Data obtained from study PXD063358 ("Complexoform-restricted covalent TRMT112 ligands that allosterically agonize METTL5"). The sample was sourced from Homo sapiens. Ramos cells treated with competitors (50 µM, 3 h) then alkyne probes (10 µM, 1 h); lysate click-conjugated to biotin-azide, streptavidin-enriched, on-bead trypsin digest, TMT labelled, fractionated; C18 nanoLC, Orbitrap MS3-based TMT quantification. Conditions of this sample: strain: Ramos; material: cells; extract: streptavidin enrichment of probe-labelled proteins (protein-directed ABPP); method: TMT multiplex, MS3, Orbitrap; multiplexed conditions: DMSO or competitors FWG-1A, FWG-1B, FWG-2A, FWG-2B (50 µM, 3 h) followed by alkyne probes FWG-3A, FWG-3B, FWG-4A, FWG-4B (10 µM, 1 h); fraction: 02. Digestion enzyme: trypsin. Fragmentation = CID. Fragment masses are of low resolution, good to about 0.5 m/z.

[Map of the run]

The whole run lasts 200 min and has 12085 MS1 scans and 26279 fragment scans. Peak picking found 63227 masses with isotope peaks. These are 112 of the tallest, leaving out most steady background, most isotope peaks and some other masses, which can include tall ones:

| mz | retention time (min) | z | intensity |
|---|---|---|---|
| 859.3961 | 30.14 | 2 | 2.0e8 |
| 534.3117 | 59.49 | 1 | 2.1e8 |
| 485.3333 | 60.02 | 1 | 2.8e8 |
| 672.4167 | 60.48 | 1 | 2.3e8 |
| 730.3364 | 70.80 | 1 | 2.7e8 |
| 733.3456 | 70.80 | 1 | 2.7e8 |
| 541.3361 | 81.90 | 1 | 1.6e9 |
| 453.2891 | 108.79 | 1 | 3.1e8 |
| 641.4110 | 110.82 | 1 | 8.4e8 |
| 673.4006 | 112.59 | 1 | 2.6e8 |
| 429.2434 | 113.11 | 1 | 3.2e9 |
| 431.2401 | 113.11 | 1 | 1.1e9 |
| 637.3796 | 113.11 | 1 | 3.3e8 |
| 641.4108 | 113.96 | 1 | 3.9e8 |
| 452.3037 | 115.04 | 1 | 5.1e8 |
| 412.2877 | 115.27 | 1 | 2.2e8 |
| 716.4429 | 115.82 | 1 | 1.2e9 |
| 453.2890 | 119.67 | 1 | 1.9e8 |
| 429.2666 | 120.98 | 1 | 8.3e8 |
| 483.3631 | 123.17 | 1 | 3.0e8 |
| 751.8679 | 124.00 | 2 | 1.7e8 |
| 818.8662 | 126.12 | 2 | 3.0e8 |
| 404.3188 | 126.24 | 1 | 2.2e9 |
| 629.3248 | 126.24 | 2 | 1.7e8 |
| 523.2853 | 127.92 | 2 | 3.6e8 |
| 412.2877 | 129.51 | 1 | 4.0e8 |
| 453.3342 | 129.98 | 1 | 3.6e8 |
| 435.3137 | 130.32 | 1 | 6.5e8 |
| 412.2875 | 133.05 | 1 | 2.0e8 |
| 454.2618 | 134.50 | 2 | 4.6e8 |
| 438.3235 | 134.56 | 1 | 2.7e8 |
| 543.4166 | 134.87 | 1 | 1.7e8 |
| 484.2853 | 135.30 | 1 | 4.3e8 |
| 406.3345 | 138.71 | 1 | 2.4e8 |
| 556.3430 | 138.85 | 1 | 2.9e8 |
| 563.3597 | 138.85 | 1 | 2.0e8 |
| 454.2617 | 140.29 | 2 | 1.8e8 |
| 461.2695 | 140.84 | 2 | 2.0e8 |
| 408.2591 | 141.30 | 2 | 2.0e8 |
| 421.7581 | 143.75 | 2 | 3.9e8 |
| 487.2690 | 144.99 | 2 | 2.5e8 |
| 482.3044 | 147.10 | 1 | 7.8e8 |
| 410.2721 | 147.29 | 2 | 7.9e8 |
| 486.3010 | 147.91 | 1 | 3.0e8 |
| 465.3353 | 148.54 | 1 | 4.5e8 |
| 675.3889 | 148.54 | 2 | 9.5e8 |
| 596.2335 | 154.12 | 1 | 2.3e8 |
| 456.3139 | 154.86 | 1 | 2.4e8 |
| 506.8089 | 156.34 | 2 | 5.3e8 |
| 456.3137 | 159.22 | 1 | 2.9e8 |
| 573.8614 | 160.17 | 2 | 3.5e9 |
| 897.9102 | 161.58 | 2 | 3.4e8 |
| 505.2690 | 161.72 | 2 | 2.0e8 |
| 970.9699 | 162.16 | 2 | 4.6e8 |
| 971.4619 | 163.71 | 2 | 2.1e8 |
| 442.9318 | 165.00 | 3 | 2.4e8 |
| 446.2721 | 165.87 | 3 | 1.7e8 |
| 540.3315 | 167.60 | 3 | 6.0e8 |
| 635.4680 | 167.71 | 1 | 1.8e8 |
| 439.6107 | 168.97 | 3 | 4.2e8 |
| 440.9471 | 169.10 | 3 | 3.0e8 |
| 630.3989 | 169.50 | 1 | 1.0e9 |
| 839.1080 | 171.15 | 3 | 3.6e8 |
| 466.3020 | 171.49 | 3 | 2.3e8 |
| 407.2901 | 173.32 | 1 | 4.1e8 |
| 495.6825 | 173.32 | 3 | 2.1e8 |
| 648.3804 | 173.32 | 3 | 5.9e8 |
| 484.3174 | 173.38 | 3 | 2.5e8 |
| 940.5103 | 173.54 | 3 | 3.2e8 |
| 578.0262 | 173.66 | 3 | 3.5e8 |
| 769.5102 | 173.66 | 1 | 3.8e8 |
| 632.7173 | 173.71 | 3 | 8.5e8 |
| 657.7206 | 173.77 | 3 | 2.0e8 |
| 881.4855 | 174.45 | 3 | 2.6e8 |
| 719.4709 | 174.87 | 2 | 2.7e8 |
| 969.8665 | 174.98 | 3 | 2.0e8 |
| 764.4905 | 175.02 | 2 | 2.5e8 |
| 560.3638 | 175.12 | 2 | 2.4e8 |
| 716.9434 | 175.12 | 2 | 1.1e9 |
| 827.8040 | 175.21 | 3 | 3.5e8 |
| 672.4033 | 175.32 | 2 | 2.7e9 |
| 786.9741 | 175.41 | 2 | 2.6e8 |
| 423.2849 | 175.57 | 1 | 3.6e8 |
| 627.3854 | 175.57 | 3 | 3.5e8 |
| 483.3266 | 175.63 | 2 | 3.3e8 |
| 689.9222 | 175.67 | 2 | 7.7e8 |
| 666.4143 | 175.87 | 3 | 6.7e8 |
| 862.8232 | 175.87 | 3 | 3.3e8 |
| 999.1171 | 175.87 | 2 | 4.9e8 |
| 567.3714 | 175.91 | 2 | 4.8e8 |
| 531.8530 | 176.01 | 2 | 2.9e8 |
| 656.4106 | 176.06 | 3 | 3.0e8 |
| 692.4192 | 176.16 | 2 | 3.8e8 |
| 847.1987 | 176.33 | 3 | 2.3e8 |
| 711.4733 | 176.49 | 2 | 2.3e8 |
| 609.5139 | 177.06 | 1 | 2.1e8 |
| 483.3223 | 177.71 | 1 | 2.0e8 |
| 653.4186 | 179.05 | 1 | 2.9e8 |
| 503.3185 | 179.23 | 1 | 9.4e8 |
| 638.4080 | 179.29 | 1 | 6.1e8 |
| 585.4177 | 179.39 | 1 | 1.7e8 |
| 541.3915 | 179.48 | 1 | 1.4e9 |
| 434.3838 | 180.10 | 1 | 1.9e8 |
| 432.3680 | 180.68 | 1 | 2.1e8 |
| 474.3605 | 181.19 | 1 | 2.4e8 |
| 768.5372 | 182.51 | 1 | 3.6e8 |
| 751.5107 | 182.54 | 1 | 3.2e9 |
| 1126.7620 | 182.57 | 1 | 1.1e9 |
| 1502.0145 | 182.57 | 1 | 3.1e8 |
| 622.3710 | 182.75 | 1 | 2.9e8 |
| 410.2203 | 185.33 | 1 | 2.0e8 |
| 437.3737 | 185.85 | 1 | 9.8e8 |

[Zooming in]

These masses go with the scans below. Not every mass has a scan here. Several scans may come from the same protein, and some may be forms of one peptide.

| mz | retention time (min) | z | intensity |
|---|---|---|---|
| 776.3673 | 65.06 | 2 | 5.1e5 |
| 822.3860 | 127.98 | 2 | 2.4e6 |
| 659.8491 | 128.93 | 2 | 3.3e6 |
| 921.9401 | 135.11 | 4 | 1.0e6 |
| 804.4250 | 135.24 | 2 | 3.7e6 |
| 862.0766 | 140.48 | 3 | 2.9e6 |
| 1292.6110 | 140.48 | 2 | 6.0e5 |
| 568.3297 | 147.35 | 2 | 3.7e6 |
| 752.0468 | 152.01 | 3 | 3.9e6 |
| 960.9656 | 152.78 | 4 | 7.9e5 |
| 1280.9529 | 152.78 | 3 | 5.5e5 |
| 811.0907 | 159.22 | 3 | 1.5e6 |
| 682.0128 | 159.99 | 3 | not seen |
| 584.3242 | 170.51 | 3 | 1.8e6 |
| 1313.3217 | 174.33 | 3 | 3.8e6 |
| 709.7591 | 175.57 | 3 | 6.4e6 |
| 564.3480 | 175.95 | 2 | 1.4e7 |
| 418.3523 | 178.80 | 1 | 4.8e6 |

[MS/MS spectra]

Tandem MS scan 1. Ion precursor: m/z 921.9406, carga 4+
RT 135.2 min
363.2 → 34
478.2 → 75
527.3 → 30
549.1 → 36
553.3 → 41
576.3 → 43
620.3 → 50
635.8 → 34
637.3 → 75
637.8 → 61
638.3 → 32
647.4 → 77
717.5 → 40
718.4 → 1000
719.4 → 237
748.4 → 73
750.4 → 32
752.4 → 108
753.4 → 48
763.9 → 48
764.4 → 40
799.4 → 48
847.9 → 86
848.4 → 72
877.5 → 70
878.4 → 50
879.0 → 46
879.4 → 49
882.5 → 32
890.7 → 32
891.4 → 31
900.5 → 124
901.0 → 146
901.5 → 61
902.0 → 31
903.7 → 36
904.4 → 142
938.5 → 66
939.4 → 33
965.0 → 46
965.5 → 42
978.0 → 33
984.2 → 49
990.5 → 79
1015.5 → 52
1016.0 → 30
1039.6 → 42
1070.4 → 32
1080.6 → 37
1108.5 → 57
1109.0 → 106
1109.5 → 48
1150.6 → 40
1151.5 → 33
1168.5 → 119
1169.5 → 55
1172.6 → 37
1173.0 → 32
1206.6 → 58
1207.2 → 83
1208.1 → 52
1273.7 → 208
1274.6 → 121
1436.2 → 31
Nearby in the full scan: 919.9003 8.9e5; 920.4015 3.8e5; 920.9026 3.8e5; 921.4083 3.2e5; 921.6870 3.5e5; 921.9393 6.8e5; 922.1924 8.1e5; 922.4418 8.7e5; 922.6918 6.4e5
Peak labels:
y3 +TSR: 363.2
y4 +D: 478.2
y6 +AA: 620.3
y7 +Q: 748.4
y8 +E: 877.5
y9 +L: 990.5
y12 +PDA: 1273.7
y12^2+: 637.3
y17^2+: 900.5
y18^2+ +E: 965.0
y19^2+ +T: 1015.5
y21^2+ +GE: 1108.5
y22^2+ +Q: 1172.6
b3 +[+304.2071]-AAE: 576.3
b4 +A: 647.4
b5 +A: 718.4
b21^2+: 1206.6
b5 13C: 719.4
y8 13C: 878.4
y12 13C: 1274.6
Rank 1: [+304.2071]-AAEAAPPTQEAQGETEPTEQAPDALEQAADTSR, near certain
From: Cell cycle and apoptosis regulator protein 2 (CCAR2, Q8N163)

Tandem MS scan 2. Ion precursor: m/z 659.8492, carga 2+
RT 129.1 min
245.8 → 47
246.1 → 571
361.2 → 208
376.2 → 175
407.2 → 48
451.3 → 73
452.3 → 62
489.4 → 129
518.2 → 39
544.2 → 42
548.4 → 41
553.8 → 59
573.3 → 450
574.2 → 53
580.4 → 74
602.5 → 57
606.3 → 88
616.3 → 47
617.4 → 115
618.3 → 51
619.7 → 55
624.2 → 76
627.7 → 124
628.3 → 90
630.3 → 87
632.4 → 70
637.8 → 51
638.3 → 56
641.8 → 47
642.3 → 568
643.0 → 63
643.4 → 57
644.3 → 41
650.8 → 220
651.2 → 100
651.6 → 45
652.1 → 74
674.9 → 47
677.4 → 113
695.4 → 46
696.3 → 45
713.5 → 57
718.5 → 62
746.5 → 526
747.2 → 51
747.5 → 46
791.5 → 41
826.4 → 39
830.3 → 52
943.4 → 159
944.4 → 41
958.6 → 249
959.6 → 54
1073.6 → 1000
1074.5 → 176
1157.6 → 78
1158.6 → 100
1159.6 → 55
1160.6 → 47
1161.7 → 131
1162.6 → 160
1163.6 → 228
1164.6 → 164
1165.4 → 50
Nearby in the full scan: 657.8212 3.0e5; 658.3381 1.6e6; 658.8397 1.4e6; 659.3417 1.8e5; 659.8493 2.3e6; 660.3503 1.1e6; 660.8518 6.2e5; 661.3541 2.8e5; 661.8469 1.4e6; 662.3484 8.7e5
Peak labels:
y2 +AR: 246.1
y3 +D: 361.2
y5 +PD: 573.3
y7 +QE: 830.3
y8 +I: 943.4
b1 +[+304.2071]-A: 376.2
b2 +I: 489.4
b3 +Q: 617.4
b4 +E: 746.5
b6 +PD: 958.6
b7 +D: 1073.6
b5-NH3: 826.4
a4: 718.5
prec-H2O^2+: 650.8
y5 13C: 574.2
b3 13C: 618.3
y8 13C: 944.4
b6 13C: 959.6
b7 13C: 1074.5
Rank 1: [+304.2071]-AIQEPDDAR, near certain
From: Dual specificity protein kinase TTK (TTK, P33981)

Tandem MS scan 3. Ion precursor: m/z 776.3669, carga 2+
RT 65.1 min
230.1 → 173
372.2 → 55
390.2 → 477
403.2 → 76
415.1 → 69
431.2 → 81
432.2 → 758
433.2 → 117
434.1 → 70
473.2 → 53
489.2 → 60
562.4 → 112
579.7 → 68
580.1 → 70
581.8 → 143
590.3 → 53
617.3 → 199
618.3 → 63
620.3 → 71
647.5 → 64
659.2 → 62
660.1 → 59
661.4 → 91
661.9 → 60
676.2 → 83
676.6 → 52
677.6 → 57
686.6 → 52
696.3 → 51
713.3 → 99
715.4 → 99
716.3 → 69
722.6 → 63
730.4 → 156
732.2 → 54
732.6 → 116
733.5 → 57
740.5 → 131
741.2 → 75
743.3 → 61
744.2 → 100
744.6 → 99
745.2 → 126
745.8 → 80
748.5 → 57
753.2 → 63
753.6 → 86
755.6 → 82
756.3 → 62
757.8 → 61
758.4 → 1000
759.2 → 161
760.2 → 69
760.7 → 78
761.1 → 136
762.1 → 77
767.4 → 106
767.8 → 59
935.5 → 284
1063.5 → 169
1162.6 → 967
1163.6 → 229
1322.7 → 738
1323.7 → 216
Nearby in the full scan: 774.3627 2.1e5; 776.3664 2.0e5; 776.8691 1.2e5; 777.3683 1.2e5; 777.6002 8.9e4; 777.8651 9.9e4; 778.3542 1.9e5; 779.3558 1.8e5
Peak labels:
y2 +PN: 230.1
y3 +C[+57.0215]: 390.2
y4 +V: 489.2
y5 +Q: 617.3
b3 +[+304.2071]-EAD: 620.3
b6 +TDV: 935.5
b7 +Q: 1063.5
b8 +V: 1162.6
b9 +C[+57.0215]: 1322.7
y3-H2O: 372.2
prec-H2O^2+: 767.4
y5 13C: 618.3
b8 13C: 1163.6
b9 13C: 1323.7
Rank 1: [+304.2071]-EADTDVQVC[+57.0215]PN, near certain
From: tRNA (guanine(27)-N(2))-dimethyltransferase (TRMT1L, Q7Z2T5)

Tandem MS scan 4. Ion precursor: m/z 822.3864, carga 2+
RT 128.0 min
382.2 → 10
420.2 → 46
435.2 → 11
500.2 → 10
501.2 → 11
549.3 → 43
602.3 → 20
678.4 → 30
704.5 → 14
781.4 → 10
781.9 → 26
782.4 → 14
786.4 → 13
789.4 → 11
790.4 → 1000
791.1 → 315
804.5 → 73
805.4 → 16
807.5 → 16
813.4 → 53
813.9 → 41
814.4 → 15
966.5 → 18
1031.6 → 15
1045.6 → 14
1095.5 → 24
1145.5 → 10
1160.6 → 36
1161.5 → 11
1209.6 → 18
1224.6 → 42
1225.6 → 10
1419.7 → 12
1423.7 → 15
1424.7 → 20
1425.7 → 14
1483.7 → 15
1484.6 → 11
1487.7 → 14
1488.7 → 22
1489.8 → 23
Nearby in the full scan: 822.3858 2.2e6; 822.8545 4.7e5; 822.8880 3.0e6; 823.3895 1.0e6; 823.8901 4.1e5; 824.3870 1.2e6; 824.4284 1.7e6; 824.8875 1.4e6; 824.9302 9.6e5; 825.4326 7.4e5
Peak labels:
y4: 549.3
y5 +E: 678.4
y10: 1224.6
b1 +[+304.2071]-D: 420.2
b6: 966.5
b7 +E: 1095.5
b8 +N: 1209.6
y6-NH3: 790.4
prec-H2O^2+: 813.4
y10 13C: 1225.6
Rank 1: [+304.2071]-DGNM[+15.9949]VEENPYR, near certain
From: tRNA (guanine(27)-N(2))-dimethyltransferase (TRMT1L, Q7Z2T5)

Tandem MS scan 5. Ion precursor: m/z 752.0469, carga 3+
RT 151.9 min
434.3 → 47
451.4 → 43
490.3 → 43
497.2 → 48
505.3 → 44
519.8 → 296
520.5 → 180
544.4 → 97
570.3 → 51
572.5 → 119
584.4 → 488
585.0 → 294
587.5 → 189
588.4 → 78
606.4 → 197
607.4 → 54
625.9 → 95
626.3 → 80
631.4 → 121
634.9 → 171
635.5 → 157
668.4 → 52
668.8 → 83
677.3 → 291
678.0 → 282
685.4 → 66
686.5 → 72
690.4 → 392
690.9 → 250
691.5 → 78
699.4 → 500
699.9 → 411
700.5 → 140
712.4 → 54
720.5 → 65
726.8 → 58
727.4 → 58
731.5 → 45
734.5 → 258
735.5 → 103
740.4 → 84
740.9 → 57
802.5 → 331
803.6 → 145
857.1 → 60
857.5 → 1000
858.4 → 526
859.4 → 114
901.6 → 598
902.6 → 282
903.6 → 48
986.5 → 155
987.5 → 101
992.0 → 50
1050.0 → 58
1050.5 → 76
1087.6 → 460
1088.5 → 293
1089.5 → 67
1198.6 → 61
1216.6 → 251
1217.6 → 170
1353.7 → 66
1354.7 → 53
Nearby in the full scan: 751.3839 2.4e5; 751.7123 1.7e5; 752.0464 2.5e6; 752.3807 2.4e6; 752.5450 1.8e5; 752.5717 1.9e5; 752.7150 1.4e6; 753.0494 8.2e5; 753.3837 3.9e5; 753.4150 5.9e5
Peak labels:
y6: 631.4
y8 +PE: 857.5
y9 +E: 986.5
y10 +T: 1087.6
y11 +E: 1216.6
y12 +H: 1353.7
y12^2+: 677.3
b1 +[+304.2071]-E: 434.3
b2 +A: 505.3
b3 +T: 606.4
b5 +PV: 802.5
b6 +V: 901.6
b7^2+ +H: 519.8
b9^2+ +ET: 634.9
b10^2+ +E: 699.4
b16^2+: 992.0
y11-H2O: 1198.6
y12-H2O^2+: 668.4
b4-H2O: 685.4
b9-H2O^2+: 625.9
b10-H2O^2+: 690.4
y10^2+ or y5: 544.4
b8^2+ or y16^3+: 584.4
b3 13C: 607.4
b5 13C: 803.6
y8 13C: 858.4
b6 13C: 902.6
y9 13C: 987.5
y10 13C: 1088.5
y11 13C: 1217.6
y12 13C: 1354.7
Rank 1: [+304.2071]-EATPVVHETEPESGSQPR, near certain
From: Protein PRRC2C (PRRC2C, Q9Y520)

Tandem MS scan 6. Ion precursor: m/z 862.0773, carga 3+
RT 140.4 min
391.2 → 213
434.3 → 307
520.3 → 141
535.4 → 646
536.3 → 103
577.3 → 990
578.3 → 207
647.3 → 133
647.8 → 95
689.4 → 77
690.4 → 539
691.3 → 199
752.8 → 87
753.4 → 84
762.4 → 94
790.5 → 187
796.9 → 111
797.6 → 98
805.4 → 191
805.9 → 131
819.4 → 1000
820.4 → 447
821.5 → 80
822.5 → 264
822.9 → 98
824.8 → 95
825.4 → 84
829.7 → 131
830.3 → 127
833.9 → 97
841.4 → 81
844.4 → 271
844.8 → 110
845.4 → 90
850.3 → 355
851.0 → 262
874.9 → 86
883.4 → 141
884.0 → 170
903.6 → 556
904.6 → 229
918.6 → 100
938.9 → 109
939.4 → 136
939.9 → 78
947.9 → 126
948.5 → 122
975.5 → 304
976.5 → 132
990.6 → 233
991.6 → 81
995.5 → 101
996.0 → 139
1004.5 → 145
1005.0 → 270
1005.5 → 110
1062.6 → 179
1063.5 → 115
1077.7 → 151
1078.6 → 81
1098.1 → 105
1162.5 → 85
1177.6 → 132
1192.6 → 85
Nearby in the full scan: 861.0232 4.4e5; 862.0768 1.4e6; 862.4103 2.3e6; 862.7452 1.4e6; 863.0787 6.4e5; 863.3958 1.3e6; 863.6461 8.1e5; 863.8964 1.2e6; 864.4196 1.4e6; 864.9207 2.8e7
Peak labels:
y3 +ESR: 391.2
y4 +E: 520.3
y5 +G: 577.3
y6 +L: 690.4
y7 +E: 819.4
y8 +V: 918.6
y9 +G: 975.5
y10 +S: 1062.6
y11 +D: 1177.6
y16^2+: 841.4
b1 +[+304.2071]-E: 434.3
b2 +T: 535.4
b4 +PG: 689.4
b5 +T: 790.5
b6 +L: 903.6
b7 +S: 990.6
b8 +S: 1077.7
b9 +D: 1192.6
b13^2+: 805.4
b14^2+ +G: 833.9
b15^2+ +V: 883.4
b17^2+ +EL: 1004.5
b2 13C: 536.3
y5 13C: 578.3
y6 13C: 691.3
y7 13C: 820.4
b6 13C: 904.6
y9 13C: 976.5
b7 13C: 991.6
y10 13C: 1063.5
b8 13C: 1078.6
Rank 1: [+304.2071]-ETPGTLSSDTNDSGVELGEESR, near certain
From: Transforming acidic coiled-coil-containing protein 1 (TACC1, O75410)

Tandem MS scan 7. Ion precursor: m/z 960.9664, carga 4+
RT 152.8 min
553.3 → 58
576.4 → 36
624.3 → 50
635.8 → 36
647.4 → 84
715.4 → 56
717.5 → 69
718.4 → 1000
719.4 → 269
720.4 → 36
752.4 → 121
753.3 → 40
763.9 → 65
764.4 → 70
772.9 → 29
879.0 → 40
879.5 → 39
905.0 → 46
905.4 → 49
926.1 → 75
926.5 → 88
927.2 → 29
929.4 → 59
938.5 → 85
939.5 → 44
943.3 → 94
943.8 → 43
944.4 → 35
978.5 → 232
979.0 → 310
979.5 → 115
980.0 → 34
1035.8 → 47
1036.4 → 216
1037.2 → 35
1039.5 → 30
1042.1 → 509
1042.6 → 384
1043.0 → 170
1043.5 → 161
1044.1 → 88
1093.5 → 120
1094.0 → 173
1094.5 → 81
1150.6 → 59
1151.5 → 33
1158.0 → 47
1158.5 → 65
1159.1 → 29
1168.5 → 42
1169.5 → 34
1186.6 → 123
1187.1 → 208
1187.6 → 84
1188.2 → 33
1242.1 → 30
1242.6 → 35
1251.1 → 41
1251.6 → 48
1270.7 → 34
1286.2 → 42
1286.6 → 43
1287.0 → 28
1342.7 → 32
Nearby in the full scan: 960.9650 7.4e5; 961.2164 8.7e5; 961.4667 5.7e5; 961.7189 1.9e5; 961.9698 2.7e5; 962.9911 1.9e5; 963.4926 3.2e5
Compared with scan 1, the neutral mass is about 156.10 Da heavier. Recurring here: scan 1's b3, b4 and b5. Moved by the same mass, divided by the ion's charge: that scan's y17^2+ to 979.0 (y18^2+ here), y19^2+ to 1094.0 (y20^2+ here), y21^2+ to 1186.6 (y22^2+ here).
Peak labels:
y18^2+: 979.0
y20^2+ +TE: 1094.0
y21^2+ +E: 1158.0
y22^2+ +G: 1186.6
y24^2+ +AQ: 1286.2
y29^3+: 1042.1
b3 +[+304.2071]-AAE: 576.4
b4 +A: 647.4
b5 +A: 718.4
b10: 1270.7
b18^2+: 1042.6
b5 13C: 719.4
Rank 1: [+304.2071]-AAEAAPPTQEAQGETEPTEQAPDALEQAADTSRR, very likely
From: Cell cycle and apoptosis regulator protein 2 (CCAR2, Q8N163)

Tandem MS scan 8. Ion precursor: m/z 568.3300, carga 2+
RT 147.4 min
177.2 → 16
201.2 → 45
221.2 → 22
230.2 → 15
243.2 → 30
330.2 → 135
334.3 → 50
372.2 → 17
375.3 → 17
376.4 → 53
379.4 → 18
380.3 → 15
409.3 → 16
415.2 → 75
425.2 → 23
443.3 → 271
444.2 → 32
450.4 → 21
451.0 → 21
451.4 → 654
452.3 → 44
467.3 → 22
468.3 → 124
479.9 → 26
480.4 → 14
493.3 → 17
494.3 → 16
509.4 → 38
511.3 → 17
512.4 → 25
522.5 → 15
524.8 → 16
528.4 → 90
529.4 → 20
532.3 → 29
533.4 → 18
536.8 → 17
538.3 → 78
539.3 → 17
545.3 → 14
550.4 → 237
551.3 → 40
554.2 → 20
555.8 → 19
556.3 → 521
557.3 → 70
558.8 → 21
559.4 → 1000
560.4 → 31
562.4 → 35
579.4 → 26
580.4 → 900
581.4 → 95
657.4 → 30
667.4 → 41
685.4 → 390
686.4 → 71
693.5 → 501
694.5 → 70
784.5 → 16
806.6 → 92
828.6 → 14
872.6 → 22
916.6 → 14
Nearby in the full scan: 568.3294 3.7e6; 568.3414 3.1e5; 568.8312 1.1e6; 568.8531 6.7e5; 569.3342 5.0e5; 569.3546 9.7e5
Peak labels:
y1 +K[+304.2071]: 451.4
y2 +E: 580.4
y3 +L: 693.5
y4 +I: 806.6
y5^2+ +E: 468.3
b2 +AE: 201.2
b3 +E: 330.2
b4 +I: 443.3
b5 +L: 556.3
b6 +E: 685.4
y2-H2O: 562.4
b4-H2O: 425.2
b5-H2O: 538.3
b6-H2O: 667.4
a4: 415.2
a5: 528.4
a6: 657.4
prec-H2O^2+: 559.4
b4 13C: 444.2
y1 13C: 452.3
b5-H2O 13C: 539.3
b5 13C: 557.3
y2 13C: 581.4
b6 13C: 686.4
y3 13C: 694.5
Rank 1: AEEILEK[+304.2071], near certain
From: Large ribosomal subunit protein uL5 (RPL11, P62913) (or a close relative)

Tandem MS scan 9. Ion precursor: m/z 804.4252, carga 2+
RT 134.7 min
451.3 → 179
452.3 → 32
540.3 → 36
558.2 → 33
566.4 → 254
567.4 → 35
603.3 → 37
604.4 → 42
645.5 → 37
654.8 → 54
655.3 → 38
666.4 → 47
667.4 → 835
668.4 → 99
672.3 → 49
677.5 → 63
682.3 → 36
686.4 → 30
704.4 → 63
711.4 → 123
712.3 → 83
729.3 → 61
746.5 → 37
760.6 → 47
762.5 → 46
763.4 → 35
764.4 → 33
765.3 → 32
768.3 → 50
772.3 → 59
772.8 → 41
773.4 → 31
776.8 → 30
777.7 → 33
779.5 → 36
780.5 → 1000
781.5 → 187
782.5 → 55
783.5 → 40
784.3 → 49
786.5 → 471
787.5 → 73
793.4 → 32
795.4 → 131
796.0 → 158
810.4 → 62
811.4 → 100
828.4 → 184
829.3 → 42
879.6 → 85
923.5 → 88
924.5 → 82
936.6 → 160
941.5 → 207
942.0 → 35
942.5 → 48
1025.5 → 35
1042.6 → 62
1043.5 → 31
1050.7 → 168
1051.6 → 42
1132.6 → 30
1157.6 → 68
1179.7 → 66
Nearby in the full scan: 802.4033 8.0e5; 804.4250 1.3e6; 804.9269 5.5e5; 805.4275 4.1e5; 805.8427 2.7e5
Peak labels:
y1 +K[+304.2071]: 451.3
y2 +D: 566.4
y3 +T: 667.4
y4 +I: 780.5
y5 +V: 879.6
y6 +G: 936.6
y7 +N: 1050.7
y8 +E: 1179.7
b5: 558.2
b6 +N: 672.3
b7 +G: 729.3
b8 +V: 828.4
b9 +I: 941.5
b10 +T: 1042.6
b11 +D: 1157.6
y4-H2O: 762.5
b5-H2O: 540.3
b6-NH3: 655.3
b7-H2O: 711.4
b8-H2O: 810.4
b8-NH3: 811.4
b9-H2O: 923.5
b10-NH3: 1025.5
prec-H2O^2+: 795.4
y1 13C: 452.3
y2 13C: 567.4
y3 13C: 668.4
y4 13C: 781.5
b8 13C: 829.3
b10 13C: 1043.5
y7 13C: 1051.6
Rank 1: EAVEENGVITDK[+304.2071], near certain
From: Lymphokine-activated killer T-cell-originated protein kinase (PBK, Q96KB5)

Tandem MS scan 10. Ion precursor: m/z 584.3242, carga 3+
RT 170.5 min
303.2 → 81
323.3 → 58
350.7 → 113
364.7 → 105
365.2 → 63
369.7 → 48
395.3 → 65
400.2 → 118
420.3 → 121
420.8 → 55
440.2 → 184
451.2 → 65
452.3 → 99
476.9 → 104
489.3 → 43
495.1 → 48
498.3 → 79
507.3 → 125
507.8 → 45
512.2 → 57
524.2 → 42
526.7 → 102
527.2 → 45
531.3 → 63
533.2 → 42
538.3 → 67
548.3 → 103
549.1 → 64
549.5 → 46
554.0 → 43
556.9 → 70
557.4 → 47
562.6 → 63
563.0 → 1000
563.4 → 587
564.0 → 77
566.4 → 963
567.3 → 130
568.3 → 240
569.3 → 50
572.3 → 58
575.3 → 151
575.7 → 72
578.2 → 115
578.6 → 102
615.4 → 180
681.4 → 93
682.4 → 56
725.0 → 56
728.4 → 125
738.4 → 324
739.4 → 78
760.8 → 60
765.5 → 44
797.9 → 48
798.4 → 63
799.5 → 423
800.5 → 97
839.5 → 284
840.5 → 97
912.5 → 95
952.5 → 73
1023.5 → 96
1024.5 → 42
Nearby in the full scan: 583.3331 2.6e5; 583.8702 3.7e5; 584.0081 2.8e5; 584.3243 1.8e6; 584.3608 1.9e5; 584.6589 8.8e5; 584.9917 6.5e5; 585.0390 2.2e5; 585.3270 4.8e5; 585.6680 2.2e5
Peak labels:
y3 +AGR: 303.2
y4 +H: 440.2
y5 +Q: 568.3
y6 +L: 681.4
y7 +G: 738.4
y7^2+: 369.7
y8 +T: 839.5
y8^2+: 420.3
y9 +L: 952.5
y9^2+: 476.9
y10 +A: 1023.5
y10^2+: 512.2
b1 +[+304.2071]-M[+15.9949]: 452.3
b2 +Y: 615.4
b3 +I: 728.4
b4 +A: 799.5
b4^2+: 400.2
b5 +L: 912.5
b6^2+ +T: 507.3
b10^2+: 725.0
prec-H2O^3+: 578.6
y5 13C: 569.3
y7 13C: 739.4
b4 13C: 800.5
y8 13C: 840.5
y10 13C: 1024.5
Rank 1: [+304.2071]-M[+15.9949]YIALTGLQHAGR, near certain
From: Complex I assembly factor ACAD9, mitochondrial (ACAD9, Q9H845)

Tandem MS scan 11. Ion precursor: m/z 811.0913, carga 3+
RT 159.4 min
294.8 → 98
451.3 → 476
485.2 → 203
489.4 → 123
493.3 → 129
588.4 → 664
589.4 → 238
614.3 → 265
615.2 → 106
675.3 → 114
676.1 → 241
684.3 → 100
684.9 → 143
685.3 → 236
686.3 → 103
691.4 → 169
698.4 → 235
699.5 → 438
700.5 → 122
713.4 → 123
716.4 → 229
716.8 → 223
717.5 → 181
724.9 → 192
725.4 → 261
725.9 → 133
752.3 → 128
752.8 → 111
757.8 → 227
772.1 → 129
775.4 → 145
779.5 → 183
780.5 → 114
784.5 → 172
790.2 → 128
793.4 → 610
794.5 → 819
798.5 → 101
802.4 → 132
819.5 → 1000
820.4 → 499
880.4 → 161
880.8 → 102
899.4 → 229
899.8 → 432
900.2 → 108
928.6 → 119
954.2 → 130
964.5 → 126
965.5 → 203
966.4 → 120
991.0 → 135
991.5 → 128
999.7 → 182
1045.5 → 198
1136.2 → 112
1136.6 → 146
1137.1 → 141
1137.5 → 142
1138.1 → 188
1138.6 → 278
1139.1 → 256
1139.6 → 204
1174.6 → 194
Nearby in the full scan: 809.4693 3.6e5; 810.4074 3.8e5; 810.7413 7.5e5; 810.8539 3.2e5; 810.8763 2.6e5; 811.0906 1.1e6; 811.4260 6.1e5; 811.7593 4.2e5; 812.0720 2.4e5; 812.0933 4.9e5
Peak labels:
y1 +K[+304.2071]: 451.3
y2 +H: 588.4
y2^2+: 294.8
y3 +Q: 716.4
y5 +LV: 928.6
y6 +A: 999.7
b3 +[+304.2071]-EEQ: 691.4
b4 +Q: 819.5
b6 +PE: 1045.5
b7 +E: 1174.6
b9^2+ +EE: 716.8
b10^2+ +A: 752.3
y3-H2O: 698.4
y3-NH3: 699.5
y2 13C: 589.4
y3-NH3 13C: 700.5
b4 13C: 820.4
Rank 1: [+304.2071]-EEQQPEEEEALVQHK[+304.2071], near certain
From: WD repeat-containing protein 91 (WDR91, A4D1P6)

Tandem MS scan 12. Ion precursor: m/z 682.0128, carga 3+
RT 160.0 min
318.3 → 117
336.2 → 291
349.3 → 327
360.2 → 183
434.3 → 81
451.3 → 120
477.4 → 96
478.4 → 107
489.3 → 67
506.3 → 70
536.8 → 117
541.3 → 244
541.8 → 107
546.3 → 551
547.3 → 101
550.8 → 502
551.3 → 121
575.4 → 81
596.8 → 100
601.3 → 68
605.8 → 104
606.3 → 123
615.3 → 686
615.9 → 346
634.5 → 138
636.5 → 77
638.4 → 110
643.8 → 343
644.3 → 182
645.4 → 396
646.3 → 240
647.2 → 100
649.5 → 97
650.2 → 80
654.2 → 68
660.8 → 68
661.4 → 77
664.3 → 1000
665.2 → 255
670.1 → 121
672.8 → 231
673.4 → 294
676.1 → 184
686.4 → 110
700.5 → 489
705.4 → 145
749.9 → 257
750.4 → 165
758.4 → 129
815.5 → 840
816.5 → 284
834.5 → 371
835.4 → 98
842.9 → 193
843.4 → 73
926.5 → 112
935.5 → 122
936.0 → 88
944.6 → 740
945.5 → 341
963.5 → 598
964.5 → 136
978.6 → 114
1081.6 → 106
Peak labels:
y3 +GQR: 360.2
y4 +E: 489.3
y5 +G: 546.3
y6 +V: 645.4
y7 +L: 758.4
y8 +G: 815.5
y9 +E: 944.6
y10 +H: 1081.6
y10^2+: 541.3
y11^2+ +E: 605.8
b1 +[+304.2071]-E: 434.3
b3 +SL: 634.5
b4 +A: 705.4
b5 +E: 834.5
b6 +E: 963.5
b7^2+ +H: 550.8
b8^2+ +E: 615.3
b9^2+ +G: 643.8
b10^2+ +L: 700.5
b11^2+ +V: 749.9
b13^2+ +GE: 842.9
b15^2+ +GQ: 935.5
y12-H2O^2+: 661.4
b15-H2O^2+ or y9-H2O: 926.5
prec-H2O^3+: 676.1
y5 13C: 547.3
b5 13C: 835.4
y9 13C: 945.5
b6 13C: 964.5
Rank 1: [+304.2071]-ESLAEEHEGLVGEGQR, near certain
From: Cleavage and polyadenylation specificity factor subunit 1 (CPSF1, Q10570)

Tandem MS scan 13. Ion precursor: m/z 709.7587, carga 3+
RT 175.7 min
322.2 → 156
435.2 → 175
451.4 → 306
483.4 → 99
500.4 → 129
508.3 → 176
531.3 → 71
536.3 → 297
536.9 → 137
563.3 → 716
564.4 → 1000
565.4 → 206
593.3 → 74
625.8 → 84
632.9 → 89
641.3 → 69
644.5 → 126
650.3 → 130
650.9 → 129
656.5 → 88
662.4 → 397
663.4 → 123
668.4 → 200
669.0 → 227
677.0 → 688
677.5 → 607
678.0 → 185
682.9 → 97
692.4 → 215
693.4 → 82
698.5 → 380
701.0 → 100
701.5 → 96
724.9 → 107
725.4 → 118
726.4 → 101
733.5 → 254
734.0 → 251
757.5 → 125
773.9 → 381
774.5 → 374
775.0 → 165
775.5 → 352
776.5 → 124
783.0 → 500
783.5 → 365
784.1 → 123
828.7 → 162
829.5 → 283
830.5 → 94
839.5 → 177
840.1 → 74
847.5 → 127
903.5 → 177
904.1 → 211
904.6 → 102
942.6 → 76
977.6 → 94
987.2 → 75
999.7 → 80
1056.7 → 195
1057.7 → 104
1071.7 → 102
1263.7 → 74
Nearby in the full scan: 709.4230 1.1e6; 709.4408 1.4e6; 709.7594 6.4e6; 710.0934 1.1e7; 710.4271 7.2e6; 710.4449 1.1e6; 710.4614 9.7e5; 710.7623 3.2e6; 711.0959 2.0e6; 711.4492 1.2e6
Peak labels:
y2 +M[+15.9949]R: 322.2
y3 +I: 435.2
y4 +Q: 563.3
y5 +V: 662.4
y9: 1071.7
y9^2+: 536.3
y11^2+ +GG: 593.3
y12^2+ +N: 650.3
b2 +[+304.2071]-LI: 531.3
b3 +I: 644.5
b5 +LA: 828.7
b6 +N: 942.6
b7 +G: 999.7
b8 +G: 1056.7
b11^2+ +PQA: 677.0
b12^2+ +L: 733.5
b13^2+ +V: 783.0
b15^2+ +QI: 903.5
b16^2+ +M[+15.9949]: 977.6
y7-NH3: 829.5
b10-H2O: 1263.7
b13-H2O^2+: 773.9
b4 or y6-H2O: 757.5
y5 13C: 663.4
y7-NH3 13C: 830.5
b8 13C: 1057.7
Rank 1: [+304.2071]-LIILANGGPQALVQIM[+15.9949]R, near certain
From: Junction plakoglobin (JUP, P14923)

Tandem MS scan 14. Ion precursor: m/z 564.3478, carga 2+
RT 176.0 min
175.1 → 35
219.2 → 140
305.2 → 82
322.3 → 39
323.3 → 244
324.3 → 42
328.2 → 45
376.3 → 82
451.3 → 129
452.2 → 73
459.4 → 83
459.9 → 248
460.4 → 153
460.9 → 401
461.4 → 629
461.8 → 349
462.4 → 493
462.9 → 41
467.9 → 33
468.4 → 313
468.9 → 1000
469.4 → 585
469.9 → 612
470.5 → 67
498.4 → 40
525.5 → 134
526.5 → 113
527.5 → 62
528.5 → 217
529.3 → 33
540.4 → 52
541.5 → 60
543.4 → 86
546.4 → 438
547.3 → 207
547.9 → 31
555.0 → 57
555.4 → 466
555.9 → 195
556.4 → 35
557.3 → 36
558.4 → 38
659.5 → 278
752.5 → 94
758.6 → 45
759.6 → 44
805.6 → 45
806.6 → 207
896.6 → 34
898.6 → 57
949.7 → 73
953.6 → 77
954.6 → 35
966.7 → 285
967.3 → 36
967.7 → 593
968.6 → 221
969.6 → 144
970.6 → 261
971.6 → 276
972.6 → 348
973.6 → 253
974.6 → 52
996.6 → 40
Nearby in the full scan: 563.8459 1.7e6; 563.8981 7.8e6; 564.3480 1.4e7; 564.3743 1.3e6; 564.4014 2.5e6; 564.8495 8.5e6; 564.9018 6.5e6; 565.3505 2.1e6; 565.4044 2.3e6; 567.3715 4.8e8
Peak labels:
y1 +R: 175.1
y2 +F: 322.3
y3 +F: 469.4
y6 +GIL: 752.5
b1 +[+304.2071]-A: 376.3
b3 +GI: 546.4
b4 +L: 659.5
b5 +F: 806.6
b6 +F: 953.6
y2-NH3: 305.2
y3-H2O: 451.3
b3-H2O: 528.5
prec-H2O^2+: 555.4
b3-H2O 13C: 529.3
b3 13C: 547.3
b6 13C: 954.6
Rank 1: [+304.2071]-AGILFFR, very likely
From: EF-hand calcium-binding domain-containing protein 5 (EFCAB5, A4FU69)

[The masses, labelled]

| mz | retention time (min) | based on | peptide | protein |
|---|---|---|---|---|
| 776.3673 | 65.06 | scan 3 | [+304.2071]-EADTDVQVC[+57.0215]PN | TRMT1L |
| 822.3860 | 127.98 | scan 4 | [+304.2071]-DGNM[+15.9949]VEENPYR | TRMT1L |
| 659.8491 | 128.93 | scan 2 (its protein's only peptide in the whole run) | [+304.2071]-AIQEPDDAR | TTK (rests on one peptide) |
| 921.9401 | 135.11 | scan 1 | [+304.2071]-AAEAAPPTQEAQGETEPTEQAPDALEQAADTSR | CCAR2 |
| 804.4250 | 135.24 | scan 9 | EAVEENGVITDK[+304.2071] | PBK |
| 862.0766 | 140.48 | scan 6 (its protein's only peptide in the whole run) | [+304.2071]-ETPGTLSSDTNDSGVELGEESR | TACC1 (rests on one peptide) |
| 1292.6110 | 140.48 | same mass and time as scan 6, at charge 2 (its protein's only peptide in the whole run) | [+304.2071]-ETPGTLSSDTNDSGVELGEESR | TACC1 (rests on one peptide) |
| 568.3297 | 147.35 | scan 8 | AEEILEK[+304.2071] | RPL11 (or a close relative) |
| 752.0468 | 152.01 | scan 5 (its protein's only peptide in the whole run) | [+304.2071]-EATPVVHETEPESGSQPR | PRRC2C (rests on one peptide) |
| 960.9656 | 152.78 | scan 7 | [+304.2071]-AAEAAPPTQEAQGETEPTEQAPDALEQAADTSRR | CCAR2 |
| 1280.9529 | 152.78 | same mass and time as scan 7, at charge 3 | [+304.2071]-AAEAAPPTQEAQGETEPTEQAPDALEQAADTSRR | CCAR2 |
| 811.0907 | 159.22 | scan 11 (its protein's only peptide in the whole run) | [+304.2071]-EEQQPEEEEALVQHK[+304.2071] | WDR91 (rests on one peptide) |
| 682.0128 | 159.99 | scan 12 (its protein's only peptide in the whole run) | [+304.2071]-ESLAEEHEGLVGEGQR | CPSF1 (rests on one peptide) |
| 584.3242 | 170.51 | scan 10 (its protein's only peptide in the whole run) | [+304.2071]-M[+15.9949]YIALTGLQHAGR | ACAD9 (rests on one peptide) |
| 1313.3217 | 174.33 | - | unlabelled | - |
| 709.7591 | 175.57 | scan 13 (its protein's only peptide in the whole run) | [+304.2071]-LIILANGGPQALVQIM[+15.9949]R | JUP (rests on one peptide) |
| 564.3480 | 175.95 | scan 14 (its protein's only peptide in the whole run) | [+304.2071]-AGILFFR | EFCAB5 (rests on one peptide) |
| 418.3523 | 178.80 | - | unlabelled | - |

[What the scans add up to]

- Scans 1 and 7: 2 peptides of Cell cycle and apoptosis regulator protein 2 (CCAR2, Q8N163). These scans cover residues 447-480 of its 923 residues.
- Scans 3 and 4: 2 peptides of tRNA (guanine(27)-N(2))-dimethyltransferase (TRMT1L, Q7Z2T5). These scans cover residues 231-241 and 499-509 of its 733 residues.